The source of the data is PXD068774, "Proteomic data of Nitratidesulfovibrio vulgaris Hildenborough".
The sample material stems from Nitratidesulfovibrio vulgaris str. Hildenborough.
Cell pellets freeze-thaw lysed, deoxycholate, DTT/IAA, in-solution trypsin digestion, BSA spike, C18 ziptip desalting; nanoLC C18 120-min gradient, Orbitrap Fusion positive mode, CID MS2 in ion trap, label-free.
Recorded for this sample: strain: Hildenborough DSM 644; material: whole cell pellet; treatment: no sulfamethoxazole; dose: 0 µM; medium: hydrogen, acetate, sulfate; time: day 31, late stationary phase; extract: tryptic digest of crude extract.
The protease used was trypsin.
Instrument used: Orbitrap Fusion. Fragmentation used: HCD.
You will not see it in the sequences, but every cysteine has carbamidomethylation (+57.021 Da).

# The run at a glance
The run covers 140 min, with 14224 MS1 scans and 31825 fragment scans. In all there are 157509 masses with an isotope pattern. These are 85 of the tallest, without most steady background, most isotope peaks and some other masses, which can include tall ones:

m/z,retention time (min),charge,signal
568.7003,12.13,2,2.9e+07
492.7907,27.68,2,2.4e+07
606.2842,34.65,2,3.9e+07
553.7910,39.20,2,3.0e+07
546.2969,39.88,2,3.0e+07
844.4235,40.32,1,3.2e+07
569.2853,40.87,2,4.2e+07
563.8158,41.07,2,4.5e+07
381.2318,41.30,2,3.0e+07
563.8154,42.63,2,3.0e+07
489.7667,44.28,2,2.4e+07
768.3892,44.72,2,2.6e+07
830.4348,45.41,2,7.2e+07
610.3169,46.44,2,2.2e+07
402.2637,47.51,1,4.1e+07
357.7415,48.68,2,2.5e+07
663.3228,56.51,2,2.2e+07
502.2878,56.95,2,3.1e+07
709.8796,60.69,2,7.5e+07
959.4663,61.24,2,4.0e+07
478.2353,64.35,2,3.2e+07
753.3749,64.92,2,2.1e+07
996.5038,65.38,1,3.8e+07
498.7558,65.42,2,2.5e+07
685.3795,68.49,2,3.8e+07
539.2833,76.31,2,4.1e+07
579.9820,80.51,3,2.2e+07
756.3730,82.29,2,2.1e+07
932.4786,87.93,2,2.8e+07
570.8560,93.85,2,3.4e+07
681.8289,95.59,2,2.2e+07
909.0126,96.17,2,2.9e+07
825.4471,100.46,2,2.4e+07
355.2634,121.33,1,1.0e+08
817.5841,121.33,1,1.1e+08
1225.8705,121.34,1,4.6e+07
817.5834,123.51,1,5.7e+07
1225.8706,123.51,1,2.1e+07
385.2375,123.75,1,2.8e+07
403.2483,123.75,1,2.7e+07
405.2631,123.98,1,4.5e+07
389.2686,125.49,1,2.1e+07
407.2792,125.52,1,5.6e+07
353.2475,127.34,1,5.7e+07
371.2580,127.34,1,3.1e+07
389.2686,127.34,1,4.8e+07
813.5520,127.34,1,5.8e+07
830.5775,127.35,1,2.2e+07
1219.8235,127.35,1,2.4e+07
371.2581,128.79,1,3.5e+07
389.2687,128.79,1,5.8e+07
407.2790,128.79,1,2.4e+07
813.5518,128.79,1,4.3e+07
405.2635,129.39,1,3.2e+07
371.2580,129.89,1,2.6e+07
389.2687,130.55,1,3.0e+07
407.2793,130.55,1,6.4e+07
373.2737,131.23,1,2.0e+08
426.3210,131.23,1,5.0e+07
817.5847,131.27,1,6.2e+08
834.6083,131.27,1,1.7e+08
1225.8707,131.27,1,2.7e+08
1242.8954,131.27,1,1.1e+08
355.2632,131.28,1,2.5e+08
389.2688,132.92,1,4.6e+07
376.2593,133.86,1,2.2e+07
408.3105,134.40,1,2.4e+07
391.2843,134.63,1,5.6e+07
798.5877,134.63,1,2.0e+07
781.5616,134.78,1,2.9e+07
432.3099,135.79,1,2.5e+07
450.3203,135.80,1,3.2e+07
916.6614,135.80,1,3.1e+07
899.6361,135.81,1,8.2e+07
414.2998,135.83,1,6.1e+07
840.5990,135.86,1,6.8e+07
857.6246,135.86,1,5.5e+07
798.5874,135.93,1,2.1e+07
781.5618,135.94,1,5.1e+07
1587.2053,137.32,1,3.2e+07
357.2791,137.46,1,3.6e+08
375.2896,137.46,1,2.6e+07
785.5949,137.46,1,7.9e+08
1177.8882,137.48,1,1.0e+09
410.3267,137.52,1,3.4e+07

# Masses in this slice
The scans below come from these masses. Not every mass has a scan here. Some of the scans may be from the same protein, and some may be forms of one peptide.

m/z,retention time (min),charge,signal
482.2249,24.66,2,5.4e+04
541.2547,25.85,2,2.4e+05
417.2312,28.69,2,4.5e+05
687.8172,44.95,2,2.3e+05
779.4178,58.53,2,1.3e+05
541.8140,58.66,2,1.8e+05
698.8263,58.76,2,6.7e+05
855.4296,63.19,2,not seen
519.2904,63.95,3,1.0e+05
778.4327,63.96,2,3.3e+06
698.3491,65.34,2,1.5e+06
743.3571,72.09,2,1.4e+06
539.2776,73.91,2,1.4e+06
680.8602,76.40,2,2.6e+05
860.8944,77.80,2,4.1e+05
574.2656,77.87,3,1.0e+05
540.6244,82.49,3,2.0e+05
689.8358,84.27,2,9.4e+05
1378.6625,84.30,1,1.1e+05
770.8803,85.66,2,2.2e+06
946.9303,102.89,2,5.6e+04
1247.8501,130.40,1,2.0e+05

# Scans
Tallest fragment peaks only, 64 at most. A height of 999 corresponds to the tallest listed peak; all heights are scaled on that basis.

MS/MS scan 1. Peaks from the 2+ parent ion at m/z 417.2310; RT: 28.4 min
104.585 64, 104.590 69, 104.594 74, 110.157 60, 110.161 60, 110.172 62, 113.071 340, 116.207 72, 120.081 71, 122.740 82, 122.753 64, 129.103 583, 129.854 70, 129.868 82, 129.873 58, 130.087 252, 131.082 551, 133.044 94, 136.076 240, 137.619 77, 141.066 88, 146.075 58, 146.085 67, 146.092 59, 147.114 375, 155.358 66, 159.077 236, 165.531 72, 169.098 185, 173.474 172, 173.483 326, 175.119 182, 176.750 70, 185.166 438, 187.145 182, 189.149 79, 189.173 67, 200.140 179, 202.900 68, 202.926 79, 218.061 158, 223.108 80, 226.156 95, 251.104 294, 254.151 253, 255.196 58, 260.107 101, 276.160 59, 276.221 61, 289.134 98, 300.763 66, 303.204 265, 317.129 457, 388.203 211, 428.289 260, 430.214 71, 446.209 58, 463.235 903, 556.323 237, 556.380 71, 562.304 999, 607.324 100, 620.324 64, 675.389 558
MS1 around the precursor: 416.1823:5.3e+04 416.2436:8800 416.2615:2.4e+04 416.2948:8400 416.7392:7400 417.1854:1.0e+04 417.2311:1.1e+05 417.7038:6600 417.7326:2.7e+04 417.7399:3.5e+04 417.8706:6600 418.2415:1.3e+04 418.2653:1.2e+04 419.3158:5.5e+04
Peak annotations:
129.10 → y1-H2O+
130.09 → y1-NH3+
131.08 → a2+
133.04 → immonium C(cam)
141.07 → b2-H2O+
147.11 → y1+
159.08 → b2+
254.15 → b3-H2O+
303.20 → y3+
317.13 → VCG internal
430.21 → LVCG internal
446.21 → y4-NH3+
463.24 → y4+
562.30 → y5+
675.39 → y6+
Candidate peptides:
1) GTLVCGVK | 99%

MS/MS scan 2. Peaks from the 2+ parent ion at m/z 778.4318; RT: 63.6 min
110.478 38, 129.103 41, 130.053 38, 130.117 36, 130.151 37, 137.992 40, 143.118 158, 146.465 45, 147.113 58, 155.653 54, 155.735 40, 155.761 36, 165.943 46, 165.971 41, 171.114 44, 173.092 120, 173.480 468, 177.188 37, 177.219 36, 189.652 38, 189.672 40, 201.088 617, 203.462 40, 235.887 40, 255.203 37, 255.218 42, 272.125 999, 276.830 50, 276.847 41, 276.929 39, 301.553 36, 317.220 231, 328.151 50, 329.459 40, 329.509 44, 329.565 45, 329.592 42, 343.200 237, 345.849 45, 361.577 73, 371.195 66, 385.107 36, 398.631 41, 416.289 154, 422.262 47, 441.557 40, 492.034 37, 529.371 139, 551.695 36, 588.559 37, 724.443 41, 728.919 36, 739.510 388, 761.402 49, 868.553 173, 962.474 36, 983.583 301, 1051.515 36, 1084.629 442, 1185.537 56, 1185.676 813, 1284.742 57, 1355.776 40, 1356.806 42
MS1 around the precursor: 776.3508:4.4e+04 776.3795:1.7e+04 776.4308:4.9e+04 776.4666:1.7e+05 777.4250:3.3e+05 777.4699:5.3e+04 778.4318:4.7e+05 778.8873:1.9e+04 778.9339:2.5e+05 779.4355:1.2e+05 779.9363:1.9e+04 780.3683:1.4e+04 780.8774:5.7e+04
Peak annotations:
129.10 → y1-H2O+
143.12 → AV-CO internal
147.11 → y1+
171.11 → AV internal
173.09 → a2+
201.09 → b2+
272.13 → b3+
317.22 → y3+
343.20 → a4+
371.20 → b4+
416.29 → y4+
529.37 → y5+
739.51 → y7+
868.55 → y8+
983.58 → y9+
1084.63 → y10+
1185.68 → y11+
1284.74 → y12+
1355.78 → y13+
Candidate peptides:
1) AEAVTTDEPILVGLK | 99%

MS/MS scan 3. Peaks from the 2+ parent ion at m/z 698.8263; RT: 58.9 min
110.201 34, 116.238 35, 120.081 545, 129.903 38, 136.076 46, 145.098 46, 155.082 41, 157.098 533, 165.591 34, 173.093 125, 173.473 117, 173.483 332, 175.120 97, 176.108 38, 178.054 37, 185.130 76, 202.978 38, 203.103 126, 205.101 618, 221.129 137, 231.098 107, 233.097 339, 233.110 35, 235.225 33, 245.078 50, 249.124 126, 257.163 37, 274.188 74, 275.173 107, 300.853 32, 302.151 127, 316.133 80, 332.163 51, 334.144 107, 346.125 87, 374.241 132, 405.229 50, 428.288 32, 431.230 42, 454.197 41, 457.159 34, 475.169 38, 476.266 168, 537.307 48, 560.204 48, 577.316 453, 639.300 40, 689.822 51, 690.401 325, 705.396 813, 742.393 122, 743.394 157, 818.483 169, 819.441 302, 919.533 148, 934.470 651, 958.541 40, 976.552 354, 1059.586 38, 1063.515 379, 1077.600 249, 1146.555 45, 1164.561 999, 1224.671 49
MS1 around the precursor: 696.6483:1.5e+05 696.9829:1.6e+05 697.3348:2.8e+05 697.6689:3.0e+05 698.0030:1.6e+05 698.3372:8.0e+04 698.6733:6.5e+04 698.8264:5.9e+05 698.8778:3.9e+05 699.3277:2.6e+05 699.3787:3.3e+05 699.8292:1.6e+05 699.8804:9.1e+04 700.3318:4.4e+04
Peak annotations:
175.12 → y1+
203.10 → TE-CO internal
205.10 → a2+
231.10 → TE internal
233.10 → b2+
245.08 → ED internal
257.16 → y2-NH3+
274.19 → y2+
316.13 → b3-H2O+
334.14 → b3+
346.13 → TED internal
405.23 → y3+
475.17 → TEDE internal
476.27 → y4+
560.20 → b5-H2O+
577.32 → y5+
639.30 → y11-H2O++
689.82 → parent-H2O++
690.40 → y6+
819.44 → y7+
934.47 → y8+
1063.52 → y9+
1146.56 → y10-H2O+
1164.56 → y10+
Candidate peptides:
1) TMTEDEITAMVR | 99%
Another precursor seems to contribute: ATFTGTLPAYVGAK/2 at m/z 698.88, with b2+ 173.09, y3+ 275.17, y4+ 374.24, y5+ 537.31, y7+ 705.40, y8+ 818.48, y9+ 919.53, y10+ 976.55, y11+ 1077.60, y12+ 1224.67

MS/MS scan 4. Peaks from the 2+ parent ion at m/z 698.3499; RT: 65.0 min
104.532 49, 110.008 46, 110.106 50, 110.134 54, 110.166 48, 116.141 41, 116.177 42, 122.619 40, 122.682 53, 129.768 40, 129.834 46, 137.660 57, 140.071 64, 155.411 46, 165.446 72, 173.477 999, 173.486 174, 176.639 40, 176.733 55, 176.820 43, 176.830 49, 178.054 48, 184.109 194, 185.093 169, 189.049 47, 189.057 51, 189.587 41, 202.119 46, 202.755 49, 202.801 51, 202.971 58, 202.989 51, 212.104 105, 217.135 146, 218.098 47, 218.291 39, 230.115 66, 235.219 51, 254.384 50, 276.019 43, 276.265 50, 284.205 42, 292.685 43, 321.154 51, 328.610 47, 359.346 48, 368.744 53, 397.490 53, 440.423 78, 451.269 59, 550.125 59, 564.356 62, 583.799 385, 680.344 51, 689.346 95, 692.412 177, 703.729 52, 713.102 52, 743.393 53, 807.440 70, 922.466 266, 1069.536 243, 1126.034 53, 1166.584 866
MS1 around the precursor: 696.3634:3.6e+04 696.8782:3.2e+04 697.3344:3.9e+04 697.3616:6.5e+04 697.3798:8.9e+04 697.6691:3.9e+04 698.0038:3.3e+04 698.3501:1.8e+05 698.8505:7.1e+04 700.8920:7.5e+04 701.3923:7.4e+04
Peak annotations:
202.12 → a2+
212.10 → b2-H2O+
230.12 → b2+
321.15 → y2-NH3+
451.27 → y3+
564.36 → y4+
583.80 → y9++
689.35 → parent-H2O++
692.41 → y5+
807.44 → y6+
922.47 → y7+
1069.54 → y8+
1166.58 → y9+
Candidate peptides:
1) QTPFDDQLLYR | 99%

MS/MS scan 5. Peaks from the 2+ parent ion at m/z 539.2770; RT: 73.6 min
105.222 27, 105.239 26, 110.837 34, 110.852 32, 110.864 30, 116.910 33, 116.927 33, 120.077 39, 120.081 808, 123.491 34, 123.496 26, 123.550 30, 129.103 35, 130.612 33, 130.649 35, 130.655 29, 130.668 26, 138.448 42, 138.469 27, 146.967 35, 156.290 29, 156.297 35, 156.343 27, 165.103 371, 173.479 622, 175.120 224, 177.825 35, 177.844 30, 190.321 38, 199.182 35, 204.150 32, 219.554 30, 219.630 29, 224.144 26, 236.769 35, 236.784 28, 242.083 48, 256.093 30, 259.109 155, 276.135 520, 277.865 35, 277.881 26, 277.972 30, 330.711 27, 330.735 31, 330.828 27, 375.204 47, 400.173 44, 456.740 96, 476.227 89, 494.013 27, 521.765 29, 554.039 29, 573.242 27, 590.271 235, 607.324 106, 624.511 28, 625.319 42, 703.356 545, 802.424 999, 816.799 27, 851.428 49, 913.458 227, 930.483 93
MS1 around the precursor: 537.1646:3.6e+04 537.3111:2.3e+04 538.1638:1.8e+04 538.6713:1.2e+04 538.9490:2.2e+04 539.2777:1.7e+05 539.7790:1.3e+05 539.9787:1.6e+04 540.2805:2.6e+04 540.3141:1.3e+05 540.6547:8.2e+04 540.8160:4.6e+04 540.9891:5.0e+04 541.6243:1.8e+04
Peak annotations:
120.08 → immonium F
175.12 → y1+
259.11 → b2-NH3+
276.14 → b2+
375.20 → b3+
456.74 → y7-H2O++
476.23 → y3+
573.24 → y4-NH3+
590.27 → y4+
703.36 → y5+
802.42 → y6+
913.46 → y7-NH3+
930.48 → y7+
Candidate peptides:
1) FQVLNWDR | 99%

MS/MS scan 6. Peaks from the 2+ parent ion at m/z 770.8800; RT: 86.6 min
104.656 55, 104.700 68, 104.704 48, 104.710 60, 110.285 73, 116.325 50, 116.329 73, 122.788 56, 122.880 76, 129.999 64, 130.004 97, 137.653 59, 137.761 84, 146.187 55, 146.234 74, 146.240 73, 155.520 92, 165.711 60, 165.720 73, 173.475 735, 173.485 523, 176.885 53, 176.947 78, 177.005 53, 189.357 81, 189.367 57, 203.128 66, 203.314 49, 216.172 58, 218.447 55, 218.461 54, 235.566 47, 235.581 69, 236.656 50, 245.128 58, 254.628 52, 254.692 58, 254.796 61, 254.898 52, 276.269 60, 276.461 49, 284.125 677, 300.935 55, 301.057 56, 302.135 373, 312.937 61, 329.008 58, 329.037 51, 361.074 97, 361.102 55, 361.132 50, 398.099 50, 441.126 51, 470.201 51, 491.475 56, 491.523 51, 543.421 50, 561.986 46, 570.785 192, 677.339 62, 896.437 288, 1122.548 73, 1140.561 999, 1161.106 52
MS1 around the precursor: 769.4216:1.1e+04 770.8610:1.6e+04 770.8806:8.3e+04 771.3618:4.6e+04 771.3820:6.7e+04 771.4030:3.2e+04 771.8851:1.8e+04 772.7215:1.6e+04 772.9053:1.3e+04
Peak annotations:
284.13 → b3-H2O+
302.14 → b3+
570.79 → y10++
896.44 → y8+
1122.55 → y10-H2O+
1140.56 → y10+
Candidate peptides:
1) DSVVPFGFIDETSK | 60%
2) something else | 40%

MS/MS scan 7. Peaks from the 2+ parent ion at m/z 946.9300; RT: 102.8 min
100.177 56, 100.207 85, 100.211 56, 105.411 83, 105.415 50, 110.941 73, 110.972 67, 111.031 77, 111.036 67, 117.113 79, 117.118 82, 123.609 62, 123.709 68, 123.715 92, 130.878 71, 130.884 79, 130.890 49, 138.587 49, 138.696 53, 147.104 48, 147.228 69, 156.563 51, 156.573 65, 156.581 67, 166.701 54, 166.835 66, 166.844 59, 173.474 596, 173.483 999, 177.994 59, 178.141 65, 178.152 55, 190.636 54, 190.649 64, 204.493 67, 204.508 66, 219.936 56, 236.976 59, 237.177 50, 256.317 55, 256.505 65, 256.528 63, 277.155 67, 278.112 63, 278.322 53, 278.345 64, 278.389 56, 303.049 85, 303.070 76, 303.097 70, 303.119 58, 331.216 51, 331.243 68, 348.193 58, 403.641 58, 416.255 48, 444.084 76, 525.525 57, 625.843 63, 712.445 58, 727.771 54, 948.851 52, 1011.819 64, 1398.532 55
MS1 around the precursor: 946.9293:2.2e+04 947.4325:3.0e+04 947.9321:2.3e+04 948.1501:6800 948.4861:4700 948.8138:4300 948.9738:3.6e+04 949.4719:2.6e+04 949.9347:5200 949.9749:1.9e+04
Peak annotations: no assignments
Candidate peptides: unassigned

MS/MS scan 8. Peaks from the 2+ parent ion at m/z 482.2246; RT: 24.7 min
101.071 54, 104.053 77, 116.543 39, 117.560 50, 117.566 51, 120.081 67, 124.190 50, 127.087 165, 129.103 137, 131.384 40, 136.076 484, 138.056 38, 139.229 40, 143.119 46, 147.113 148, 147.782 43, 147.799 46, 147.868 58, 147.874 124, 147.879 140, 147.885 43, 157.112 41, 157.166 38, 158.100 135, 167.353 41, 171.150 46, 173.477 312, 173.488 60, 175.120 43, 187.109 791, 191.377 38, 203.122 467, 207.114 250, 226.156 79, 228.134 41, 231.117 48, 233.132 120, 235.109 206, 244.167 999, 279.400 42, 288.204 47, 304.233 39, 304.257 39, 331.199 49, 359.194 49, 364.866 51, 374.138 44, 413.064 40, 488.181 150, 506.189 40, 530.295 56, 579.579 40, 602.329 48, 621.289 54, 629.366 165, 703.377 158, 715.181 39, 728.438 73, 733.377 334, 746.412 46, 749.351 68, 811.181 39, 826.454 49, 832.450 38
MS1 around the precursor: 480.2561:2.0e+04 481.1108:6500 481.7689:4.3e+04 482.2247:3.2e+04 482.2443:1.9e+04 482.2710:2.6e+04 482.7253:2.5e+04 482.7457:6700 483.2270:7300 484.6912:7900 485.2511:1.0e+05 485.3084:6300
Peak annotations:
101.07 → immonium Q
120.08 → immonium F
129.10 → y1-H2O+
147.11 → y1+
187.11 → a2+
226.16 → y2-H2O+
244.17 → y2+
359.19 → y3+
506.19 → QDFD internal
621.29 → y5+
749.35 → y6+
Candidate peptides:
1) DVQDFDPK | 98%

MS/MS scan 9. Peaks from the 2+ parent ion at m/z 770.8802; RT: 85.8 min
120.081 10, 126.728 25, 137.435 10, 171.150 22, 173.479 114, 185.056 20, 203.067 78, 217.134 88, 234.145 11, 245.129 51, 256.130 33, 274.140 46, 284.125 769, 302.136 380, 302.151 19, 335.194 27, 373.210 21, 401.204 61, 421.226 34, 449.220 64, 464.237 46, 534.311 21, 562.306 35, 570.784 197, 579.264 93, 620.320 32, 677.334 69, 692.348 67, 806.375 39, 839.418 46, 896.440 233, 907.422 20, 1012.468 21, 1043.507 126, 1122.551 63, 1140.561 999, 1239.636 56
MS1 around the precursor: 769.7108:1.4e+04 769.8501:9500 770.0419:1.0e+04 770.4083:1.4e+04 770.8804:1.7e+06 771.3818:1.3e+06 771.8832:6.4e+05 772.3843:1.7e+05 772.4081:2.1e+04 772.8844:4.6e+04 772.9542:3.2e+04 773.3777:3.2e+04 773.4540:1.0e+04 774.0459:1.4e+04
Peak annotations:
120.08 → immonium F
185.06 → b2-H2O+
203.07 → b2+
217.13 → PF-CO internal
234.15 → y2+
245.13 → PF internal
274.14 → a3+
284.13 → b3-H2O+
302.14 → b3+
302.15 → PFG internal
335.19 → y3+
373.21 → a4+
401.20 → b4+
449.22 → PFGF internal
464.24 → y4+
562.31 → PFGFI internal
570.78 → y10++
579.26 → y5+
620.32 → y11++
677.33 → PFGFID internal
692.35 → y6+
839.42 → y7+
896.44 → y8+
1043.51 → y9+
1122.55 → y10-H2O+
1140.56 → y10+
1239.64 → y11+
Candidate peptides:
1) DSVVPFGFIDETSK | 99%

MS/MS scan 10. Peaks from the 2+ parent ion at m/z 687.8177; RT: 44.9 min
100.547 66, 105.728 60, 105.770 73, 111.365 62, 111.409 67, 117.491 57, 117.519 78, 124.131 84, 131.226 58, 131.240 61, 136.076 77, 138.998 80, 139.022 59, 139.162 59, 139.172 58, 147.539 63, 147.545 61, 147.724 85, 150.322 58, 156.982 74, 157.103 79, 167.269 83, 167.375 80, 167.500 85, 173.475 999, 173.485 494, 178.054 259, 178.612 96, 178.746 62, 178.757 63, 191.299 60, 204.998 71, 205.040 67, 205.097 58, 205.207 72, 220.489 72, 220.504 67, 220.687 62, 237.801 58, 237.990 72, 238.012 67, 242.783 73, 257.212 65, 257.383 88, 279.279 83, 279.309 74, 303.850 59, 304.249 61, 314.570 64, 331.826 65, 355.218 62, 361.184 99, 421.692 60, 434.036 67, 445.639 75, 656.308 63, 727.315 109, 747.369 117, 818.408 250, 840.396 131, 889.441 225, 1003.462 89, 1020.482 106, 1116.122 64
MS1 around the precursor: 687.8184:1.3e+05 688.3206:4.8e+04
Peak annotations:
361.18 → y3+
747.37 → y7+
818.41 → y8+
889.44 → y9+
1003.46 → y10-NH3+
1020.48 → y10+
Candidate peptides:
1) AGPEMAASLADGER | 85%
2) something else | 15%

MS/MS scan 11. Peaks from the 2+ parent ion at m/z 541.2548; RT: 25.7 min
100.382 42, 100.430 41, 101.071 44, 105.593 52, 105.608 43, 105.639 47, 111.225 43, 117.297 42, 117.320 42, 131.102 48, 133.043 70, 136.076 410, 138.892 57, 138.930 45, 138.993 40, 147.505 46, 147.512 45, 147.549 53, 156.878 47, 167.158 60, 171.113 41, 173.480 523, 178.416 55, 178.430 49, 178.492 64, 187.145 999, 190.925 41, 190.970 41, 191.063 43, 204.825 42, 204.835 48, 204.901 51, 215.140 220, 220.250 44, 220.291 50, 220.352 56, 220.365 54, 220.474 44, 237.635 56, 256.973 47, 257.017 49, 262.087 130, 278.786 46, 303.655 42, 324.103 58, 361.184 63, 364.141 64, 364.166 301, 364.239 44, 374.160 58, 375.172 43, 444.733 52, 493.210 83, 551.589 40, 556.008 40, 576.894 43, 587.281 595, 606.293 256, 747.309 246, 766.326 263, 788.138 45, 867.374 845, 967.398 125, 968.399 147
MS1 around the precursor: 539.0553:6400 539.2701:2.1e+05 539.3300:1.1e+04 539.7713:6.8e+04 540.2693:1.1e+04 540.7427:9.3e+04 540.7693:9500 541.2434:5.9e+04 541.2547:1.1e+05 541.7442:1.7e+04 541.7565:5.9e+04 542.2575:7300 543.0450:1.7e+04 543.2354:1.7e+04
Peak annotations:
133.04 → immonium C(cam)
187.15 → a2+
215.14 → b2+
364.17 → y3+
375.17 → ITC internal
493.21 → y4+
606.29 → y5+
766.33 → y6+
867.37 → y7+
Candidate peptides:
1) TITCLECGK | 99%

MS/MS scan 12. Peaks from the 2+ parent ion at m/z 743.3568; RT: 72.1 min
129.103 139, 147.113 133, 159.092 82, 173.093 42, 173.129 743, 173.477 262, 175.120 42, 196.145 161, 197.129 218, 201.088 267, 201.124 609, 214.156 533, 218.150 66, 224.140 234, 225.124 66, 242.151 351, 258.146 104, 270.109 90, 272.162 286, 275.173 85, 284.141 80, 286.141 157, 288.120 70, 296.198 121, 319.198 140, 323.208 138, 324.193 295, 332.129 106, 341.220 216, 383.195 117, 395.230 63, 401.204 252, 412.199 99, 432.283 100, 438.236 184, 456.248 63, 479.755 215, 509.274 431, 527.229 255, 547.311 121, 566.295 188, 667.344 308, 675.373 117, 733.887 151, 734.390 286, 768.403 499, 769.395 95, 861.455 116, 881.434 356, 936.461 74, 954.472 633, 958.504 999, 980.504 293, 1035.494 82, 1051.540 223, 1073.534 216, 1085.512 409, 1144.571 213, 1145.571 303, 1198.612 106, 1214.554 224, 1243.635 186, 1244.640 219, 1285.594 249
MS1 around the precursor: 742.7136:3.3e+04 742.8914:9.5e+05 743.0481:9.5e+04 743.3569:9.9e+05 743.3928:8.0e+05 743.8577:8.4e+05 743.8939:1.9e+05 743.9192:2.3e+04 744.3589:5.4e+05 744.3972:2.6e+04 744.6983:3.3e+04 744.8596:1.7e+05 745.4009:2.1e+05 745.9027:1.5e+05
Peak annotations:
129.10 → y1-H2O+
147.11 → y1+
159.09 → immonium W
173.13 → a2+
201.12 → b2+
258.15 → y2-NH3+
272.16 → b3+
275.17 → y2+
332.13 → AEM internal
383.20 → b4-H2O+
401.20 → b4+
438.24 → y3+
509.27 → y4+
566.30 → y5+
667.34 → y6+
936.46 → y8-H2O+
954.47 → y8+
1085.51 → y9+
1214.55 → y10+
1285.59 → y11+
Candidate peptides:
1) SLAEMWTTGAYQK | 99%
Another precursor seems to contribute: QLVADPWQDITAK/2 at m/z 742.89, with y2+ 218.15, b2+ 242.15, y3+ 319.20, b3+ 341.22, y4+ 432.28, y5+ 547.31, y6+ 675.37, y7+ 861.46, y8+ 958.50, y9+ 1073.53, y10+ 1144.57, y11+ 1243.64

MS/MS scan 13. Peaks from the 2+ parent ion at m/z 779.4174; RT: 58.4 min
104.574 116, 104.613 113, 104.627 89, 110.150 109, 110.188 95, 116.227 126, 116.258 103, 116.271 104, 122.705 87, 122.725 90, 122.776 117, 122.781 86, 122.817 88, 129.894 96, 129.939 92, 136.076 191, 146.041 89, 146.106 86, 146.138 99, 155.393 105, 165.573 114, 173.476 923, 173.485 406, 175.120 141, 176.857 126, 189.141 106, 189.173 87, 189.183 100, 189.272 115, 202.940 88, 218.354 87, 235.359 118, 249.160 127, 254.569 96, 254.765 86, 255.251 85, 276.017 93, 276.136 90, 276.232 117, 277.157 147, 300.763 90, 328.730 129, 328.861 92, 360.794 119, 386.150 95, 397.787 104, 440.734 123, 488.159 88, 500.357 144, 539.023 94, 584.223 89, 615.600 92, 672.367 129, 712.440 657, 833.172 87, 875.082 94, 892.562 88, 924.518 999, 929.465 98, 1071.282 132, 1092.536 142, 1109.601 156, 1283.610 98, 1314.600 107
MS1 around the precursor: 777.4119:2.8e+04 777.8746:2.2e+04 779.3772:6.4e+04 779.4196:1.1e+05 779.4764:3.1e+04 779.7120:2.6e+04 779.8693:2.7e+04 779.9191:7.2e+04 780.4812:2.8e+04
Peak annotations:
136.08 → immonium Y
175.12 → y1+
249.16 → a2+
277.16 → b2+
500.36 → y4+
712.44 → y6+
924.52 → y8+
1109.60 → y10+
Candidate peptides:
1) LYTAGQPDPDLVIR | 90%

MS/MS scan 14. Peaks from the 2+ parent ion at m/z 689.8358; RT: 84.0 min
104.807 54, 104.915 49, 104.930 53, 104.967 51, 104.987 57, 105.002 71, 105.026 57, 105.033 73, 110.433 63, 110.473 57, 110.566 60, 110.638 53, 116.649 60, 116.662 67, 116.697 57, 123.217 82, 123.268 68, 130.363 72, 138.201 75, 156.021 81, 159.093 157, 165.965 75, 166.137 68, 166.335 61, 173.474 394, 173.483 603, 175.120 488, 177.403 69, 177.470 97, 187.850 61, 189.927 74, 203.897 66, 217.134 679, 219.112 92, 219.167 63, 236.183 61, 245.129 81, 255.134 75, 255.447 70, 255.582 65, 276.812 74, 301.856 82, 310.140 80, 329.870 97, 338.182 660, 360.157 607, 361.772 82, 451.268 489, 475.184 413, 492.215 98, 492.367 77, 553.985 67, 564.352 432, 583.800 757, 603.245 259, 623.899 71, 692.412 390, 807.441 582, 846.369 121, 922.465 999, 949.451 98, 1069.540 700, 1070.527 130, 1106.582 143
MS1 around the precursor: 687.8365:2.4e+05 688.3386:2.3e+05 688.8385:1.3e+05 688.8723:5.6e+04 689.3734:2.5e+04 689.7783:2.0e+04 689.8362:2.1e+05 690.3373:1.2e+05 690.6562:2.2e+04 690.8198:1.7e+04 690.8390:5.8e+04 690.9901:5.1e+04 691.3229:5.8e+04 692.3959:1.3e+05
Compared with scan 4, this peptide measures about 17.03 Da lighter. Shared peaks include that scan's y3+, y4+, y5+, y6+, y7+, y8+ and y9++.
Peak annotations:
175.12 → y1+
217.13 → PF-CO internal
245.13 → PF internal
310.14 → b3+
338.18 → y2+
360.16 → PFD internal
451.27 → y3+
475.18 → PFDD internal
564.35 → y4+
583.80 → y9++
603.25 → PFDDQ internal
692.41 → y5+
807.44 → y6+
922.47 → y7+
1069.54 → y8+
Candidate peptides:
1) [Gln->pyro-Glu]-QTPFDDQLLYR | 99%

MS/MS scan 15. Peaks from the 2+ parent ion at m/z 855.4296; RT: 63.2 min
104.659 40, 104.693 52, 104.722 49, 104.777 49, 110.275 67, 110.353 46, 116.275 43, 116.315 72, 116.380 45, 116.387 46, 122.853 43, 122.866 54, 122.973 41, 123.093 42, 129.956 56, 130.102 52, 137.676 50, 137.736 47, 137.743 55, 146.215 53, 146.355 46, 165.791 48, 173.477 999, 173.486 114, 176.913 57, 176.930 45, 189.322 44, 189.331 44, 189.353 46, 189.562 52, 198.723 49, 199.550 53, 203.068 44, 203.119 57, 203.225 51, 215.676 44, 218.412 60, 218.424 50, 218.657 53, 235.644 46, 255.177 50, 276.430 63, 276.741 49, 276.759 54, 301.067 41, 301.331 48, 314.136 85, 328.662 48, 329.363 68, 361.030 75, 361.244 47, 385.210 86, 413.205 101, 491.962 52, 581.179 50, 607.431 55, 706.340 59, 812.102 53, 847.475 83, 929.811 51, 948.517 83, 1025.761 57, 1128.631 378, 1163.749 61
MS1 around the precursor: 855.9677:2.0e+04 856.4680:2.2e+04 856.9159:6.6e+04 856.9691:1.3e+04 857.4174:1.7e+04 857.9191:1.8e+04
Peak annotations: no assignments
Candidate peptides: unknown

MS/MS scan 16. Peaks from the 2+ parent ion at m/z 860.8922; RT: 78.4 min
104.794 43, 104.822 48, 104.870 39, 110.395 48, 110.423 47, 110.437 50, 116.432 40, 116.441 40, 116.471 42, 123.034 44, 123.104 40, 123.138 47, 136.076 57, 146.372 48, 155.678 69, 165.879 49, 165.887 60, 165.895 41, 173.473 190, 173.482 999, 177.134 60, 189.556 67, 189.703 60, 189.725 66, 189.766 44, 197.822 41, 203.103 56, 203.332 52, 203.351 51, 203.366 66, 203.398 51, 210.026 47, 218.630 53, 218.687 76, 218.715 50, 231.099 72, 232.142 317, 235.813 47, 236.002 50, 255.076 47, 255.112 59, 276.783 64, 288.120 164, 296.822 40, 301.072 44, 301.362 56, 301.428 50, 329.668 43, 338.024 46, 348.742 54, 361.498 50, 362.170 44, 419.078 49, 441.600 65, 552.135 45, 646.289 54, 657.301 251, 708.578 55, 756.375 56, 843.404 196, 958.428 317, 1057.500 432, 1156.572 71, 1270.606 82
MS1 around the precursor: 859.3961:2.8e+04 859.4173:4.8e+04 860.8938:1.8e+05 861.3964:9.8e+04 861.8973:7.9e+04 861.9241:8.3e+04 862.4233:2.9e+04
Peak annotations:
136.08 → immonium Y
203.10 → a2+
231.10 → b2+
232.14 → y2+
288.12 → b3+
646.29 → b6-H2O+
657.30 → y5+
756.38 → y6+
843.40 → y7+
958.43 → y8+
1057.50 → y9+
1156.57 → y10+
1270.61 → y11+
Candidate peptides:
1) TEGYNVVDSVFYN[Deamidated]GR | 98%

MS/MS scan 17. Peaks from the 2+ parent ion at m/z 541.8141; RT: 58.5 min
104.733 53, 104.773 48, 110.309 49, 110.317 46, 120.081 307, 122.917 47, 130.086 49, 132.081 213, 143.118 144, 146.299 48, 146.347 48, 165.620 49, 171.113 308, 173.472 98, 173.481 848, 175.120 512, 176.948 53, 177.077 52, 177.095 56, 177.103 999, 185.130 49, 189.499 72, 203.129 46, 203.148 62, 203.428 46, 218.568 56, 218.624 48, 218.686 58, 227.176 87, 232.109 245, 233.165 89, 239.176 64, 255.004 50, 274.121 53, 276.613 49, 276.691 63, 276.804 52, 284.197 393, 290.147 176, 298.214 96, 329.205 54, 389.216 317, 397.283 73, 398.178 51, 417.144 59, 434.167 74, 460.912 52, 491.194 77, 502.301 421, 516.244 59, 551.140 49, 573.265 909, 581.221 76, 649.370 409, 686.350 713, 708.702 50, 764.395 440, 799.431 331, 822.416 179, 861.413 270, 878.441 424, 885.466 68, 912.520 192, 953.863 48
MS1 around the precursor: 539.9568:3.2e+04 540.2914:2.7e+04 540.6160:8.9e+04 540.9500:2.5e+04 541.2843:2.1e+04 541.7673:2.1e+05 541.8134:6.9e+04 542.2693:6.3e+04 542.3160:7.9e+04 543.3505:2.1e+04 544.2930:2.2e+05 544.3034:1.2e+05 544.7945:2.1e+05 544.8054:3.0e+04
Peak annotations:
143.12 → a2+
171.11 → b2+
175.12 → y1+
284.20 → b3+
290.15 → y2+
298.21 → ALL internal
397.28 → b4+
516.24 → y4+
573.27 → y5+
686.35 → y6+
799.43 → y7+
912.52 → y8+
Candidate peptides:
1) VALLLGPEDR | 99%

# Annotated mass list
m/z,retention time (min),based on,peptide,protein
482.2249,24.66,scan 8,DVQDFDPK,Uncharacterized protein (Q728F1)
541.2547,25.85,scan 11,TITCLECGK,"Transcriptional regulator, putative (Q728S6)"
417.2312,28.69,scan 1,GTLVCGVK,"Amino acid ABC transporter, periplasmic amino acid-binding protein (Q729K8)"
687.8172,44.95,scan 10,AGPEMAASLADGER,"RNA methyltransferase, TrmH family (Q727W7)"
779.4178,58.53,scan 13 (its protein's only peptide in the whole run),LYTAGQPDPDLVIR,uppS (rests on one peptide)
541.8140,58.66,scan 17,VALLLGPEDR,"RNA methyltransferase, TrmH family (Q727W7)"
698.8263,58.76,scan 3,TMTEDEITAMVR,"Transcriptional regulator, putative (Q728S6)"
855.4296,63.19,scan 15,unknown,-
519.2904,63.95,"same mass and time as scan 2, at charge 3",AEAVTTDEPILVGLK,"Amino acid ABC transporter, periplasmic amino acid-binding protein (Q729K8)"
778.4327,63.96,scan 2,AEAVTTDEPILVGLK,"Amino acid ABC transporter, periplasmic amino acid-binding protein (Q729K8)"
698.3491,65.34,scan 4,QTPFDDQLLYR,Uncharacterized protein (Q728F1)
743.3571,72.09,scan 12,SLAEMWTTGAYQK,"Amino acid ABC transporter, periplasmic amino acid-binding protein (Q729K8)"
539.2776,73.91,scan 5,FQVLNWDR,Uncharacterized protein (Q728F1)
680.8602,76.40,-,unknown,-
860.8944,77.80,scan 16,TEGYNVVDSVFYN[Deamidated]GR,Uncharacterized protein (Q728F1)
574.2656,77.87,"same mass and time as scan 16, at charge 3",TEGYNVVDSVFYN[Deamidated]GR,Uncharacterized protein (Q728F1)
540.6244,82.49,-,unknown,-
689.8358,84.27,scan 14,[Gln->pyro-Glu]-QTPFDDQLLYR,Uncharacterized protein (Q728F1)
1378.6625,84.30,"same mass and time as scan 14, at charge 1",[Gln->pyro-Glu]-QTPFDDQLLYR,Uncharacterized protein (Q728F1)
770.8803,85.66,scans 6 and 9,DSVVPFGFIDETSK,"Amino acid ABC transporter, periplasmic amino acid-binding protein (Q729K8)"
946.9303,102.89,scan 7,unknown,-
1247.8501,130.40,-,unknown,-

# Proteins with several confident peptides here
- Scans 1, 2, 9 and 12: 4 peptides of Amino acid ABC transporter, periplasmic amino acid-binding protein (DVU_2342, Q729K8). These scans cover residues 32-53, 181-195 and 234-246 of its 270 residues. Scan 6 may belong here too.
- Scans 3 and 11: 2 peptides of Transcriptional regulator, putative (DVU_2527, Q728S6). These scans cover residues 20-31 and 66-74 of its 132 residues.
- Scans 4, 5, 8, 14 and 16: 4 peptides of Uncharacterized protein (DVU_2652, Q728F1). These scans cover residues 69-79, 115-122, 126-133 and 137-151 of its 193 residues.
- Scans 10 and 17: 2 peptides of RNA methyltransferase, TrmH family (DVU_2737, Q727W7). These scans cover residues 97-120 of its 254 residues.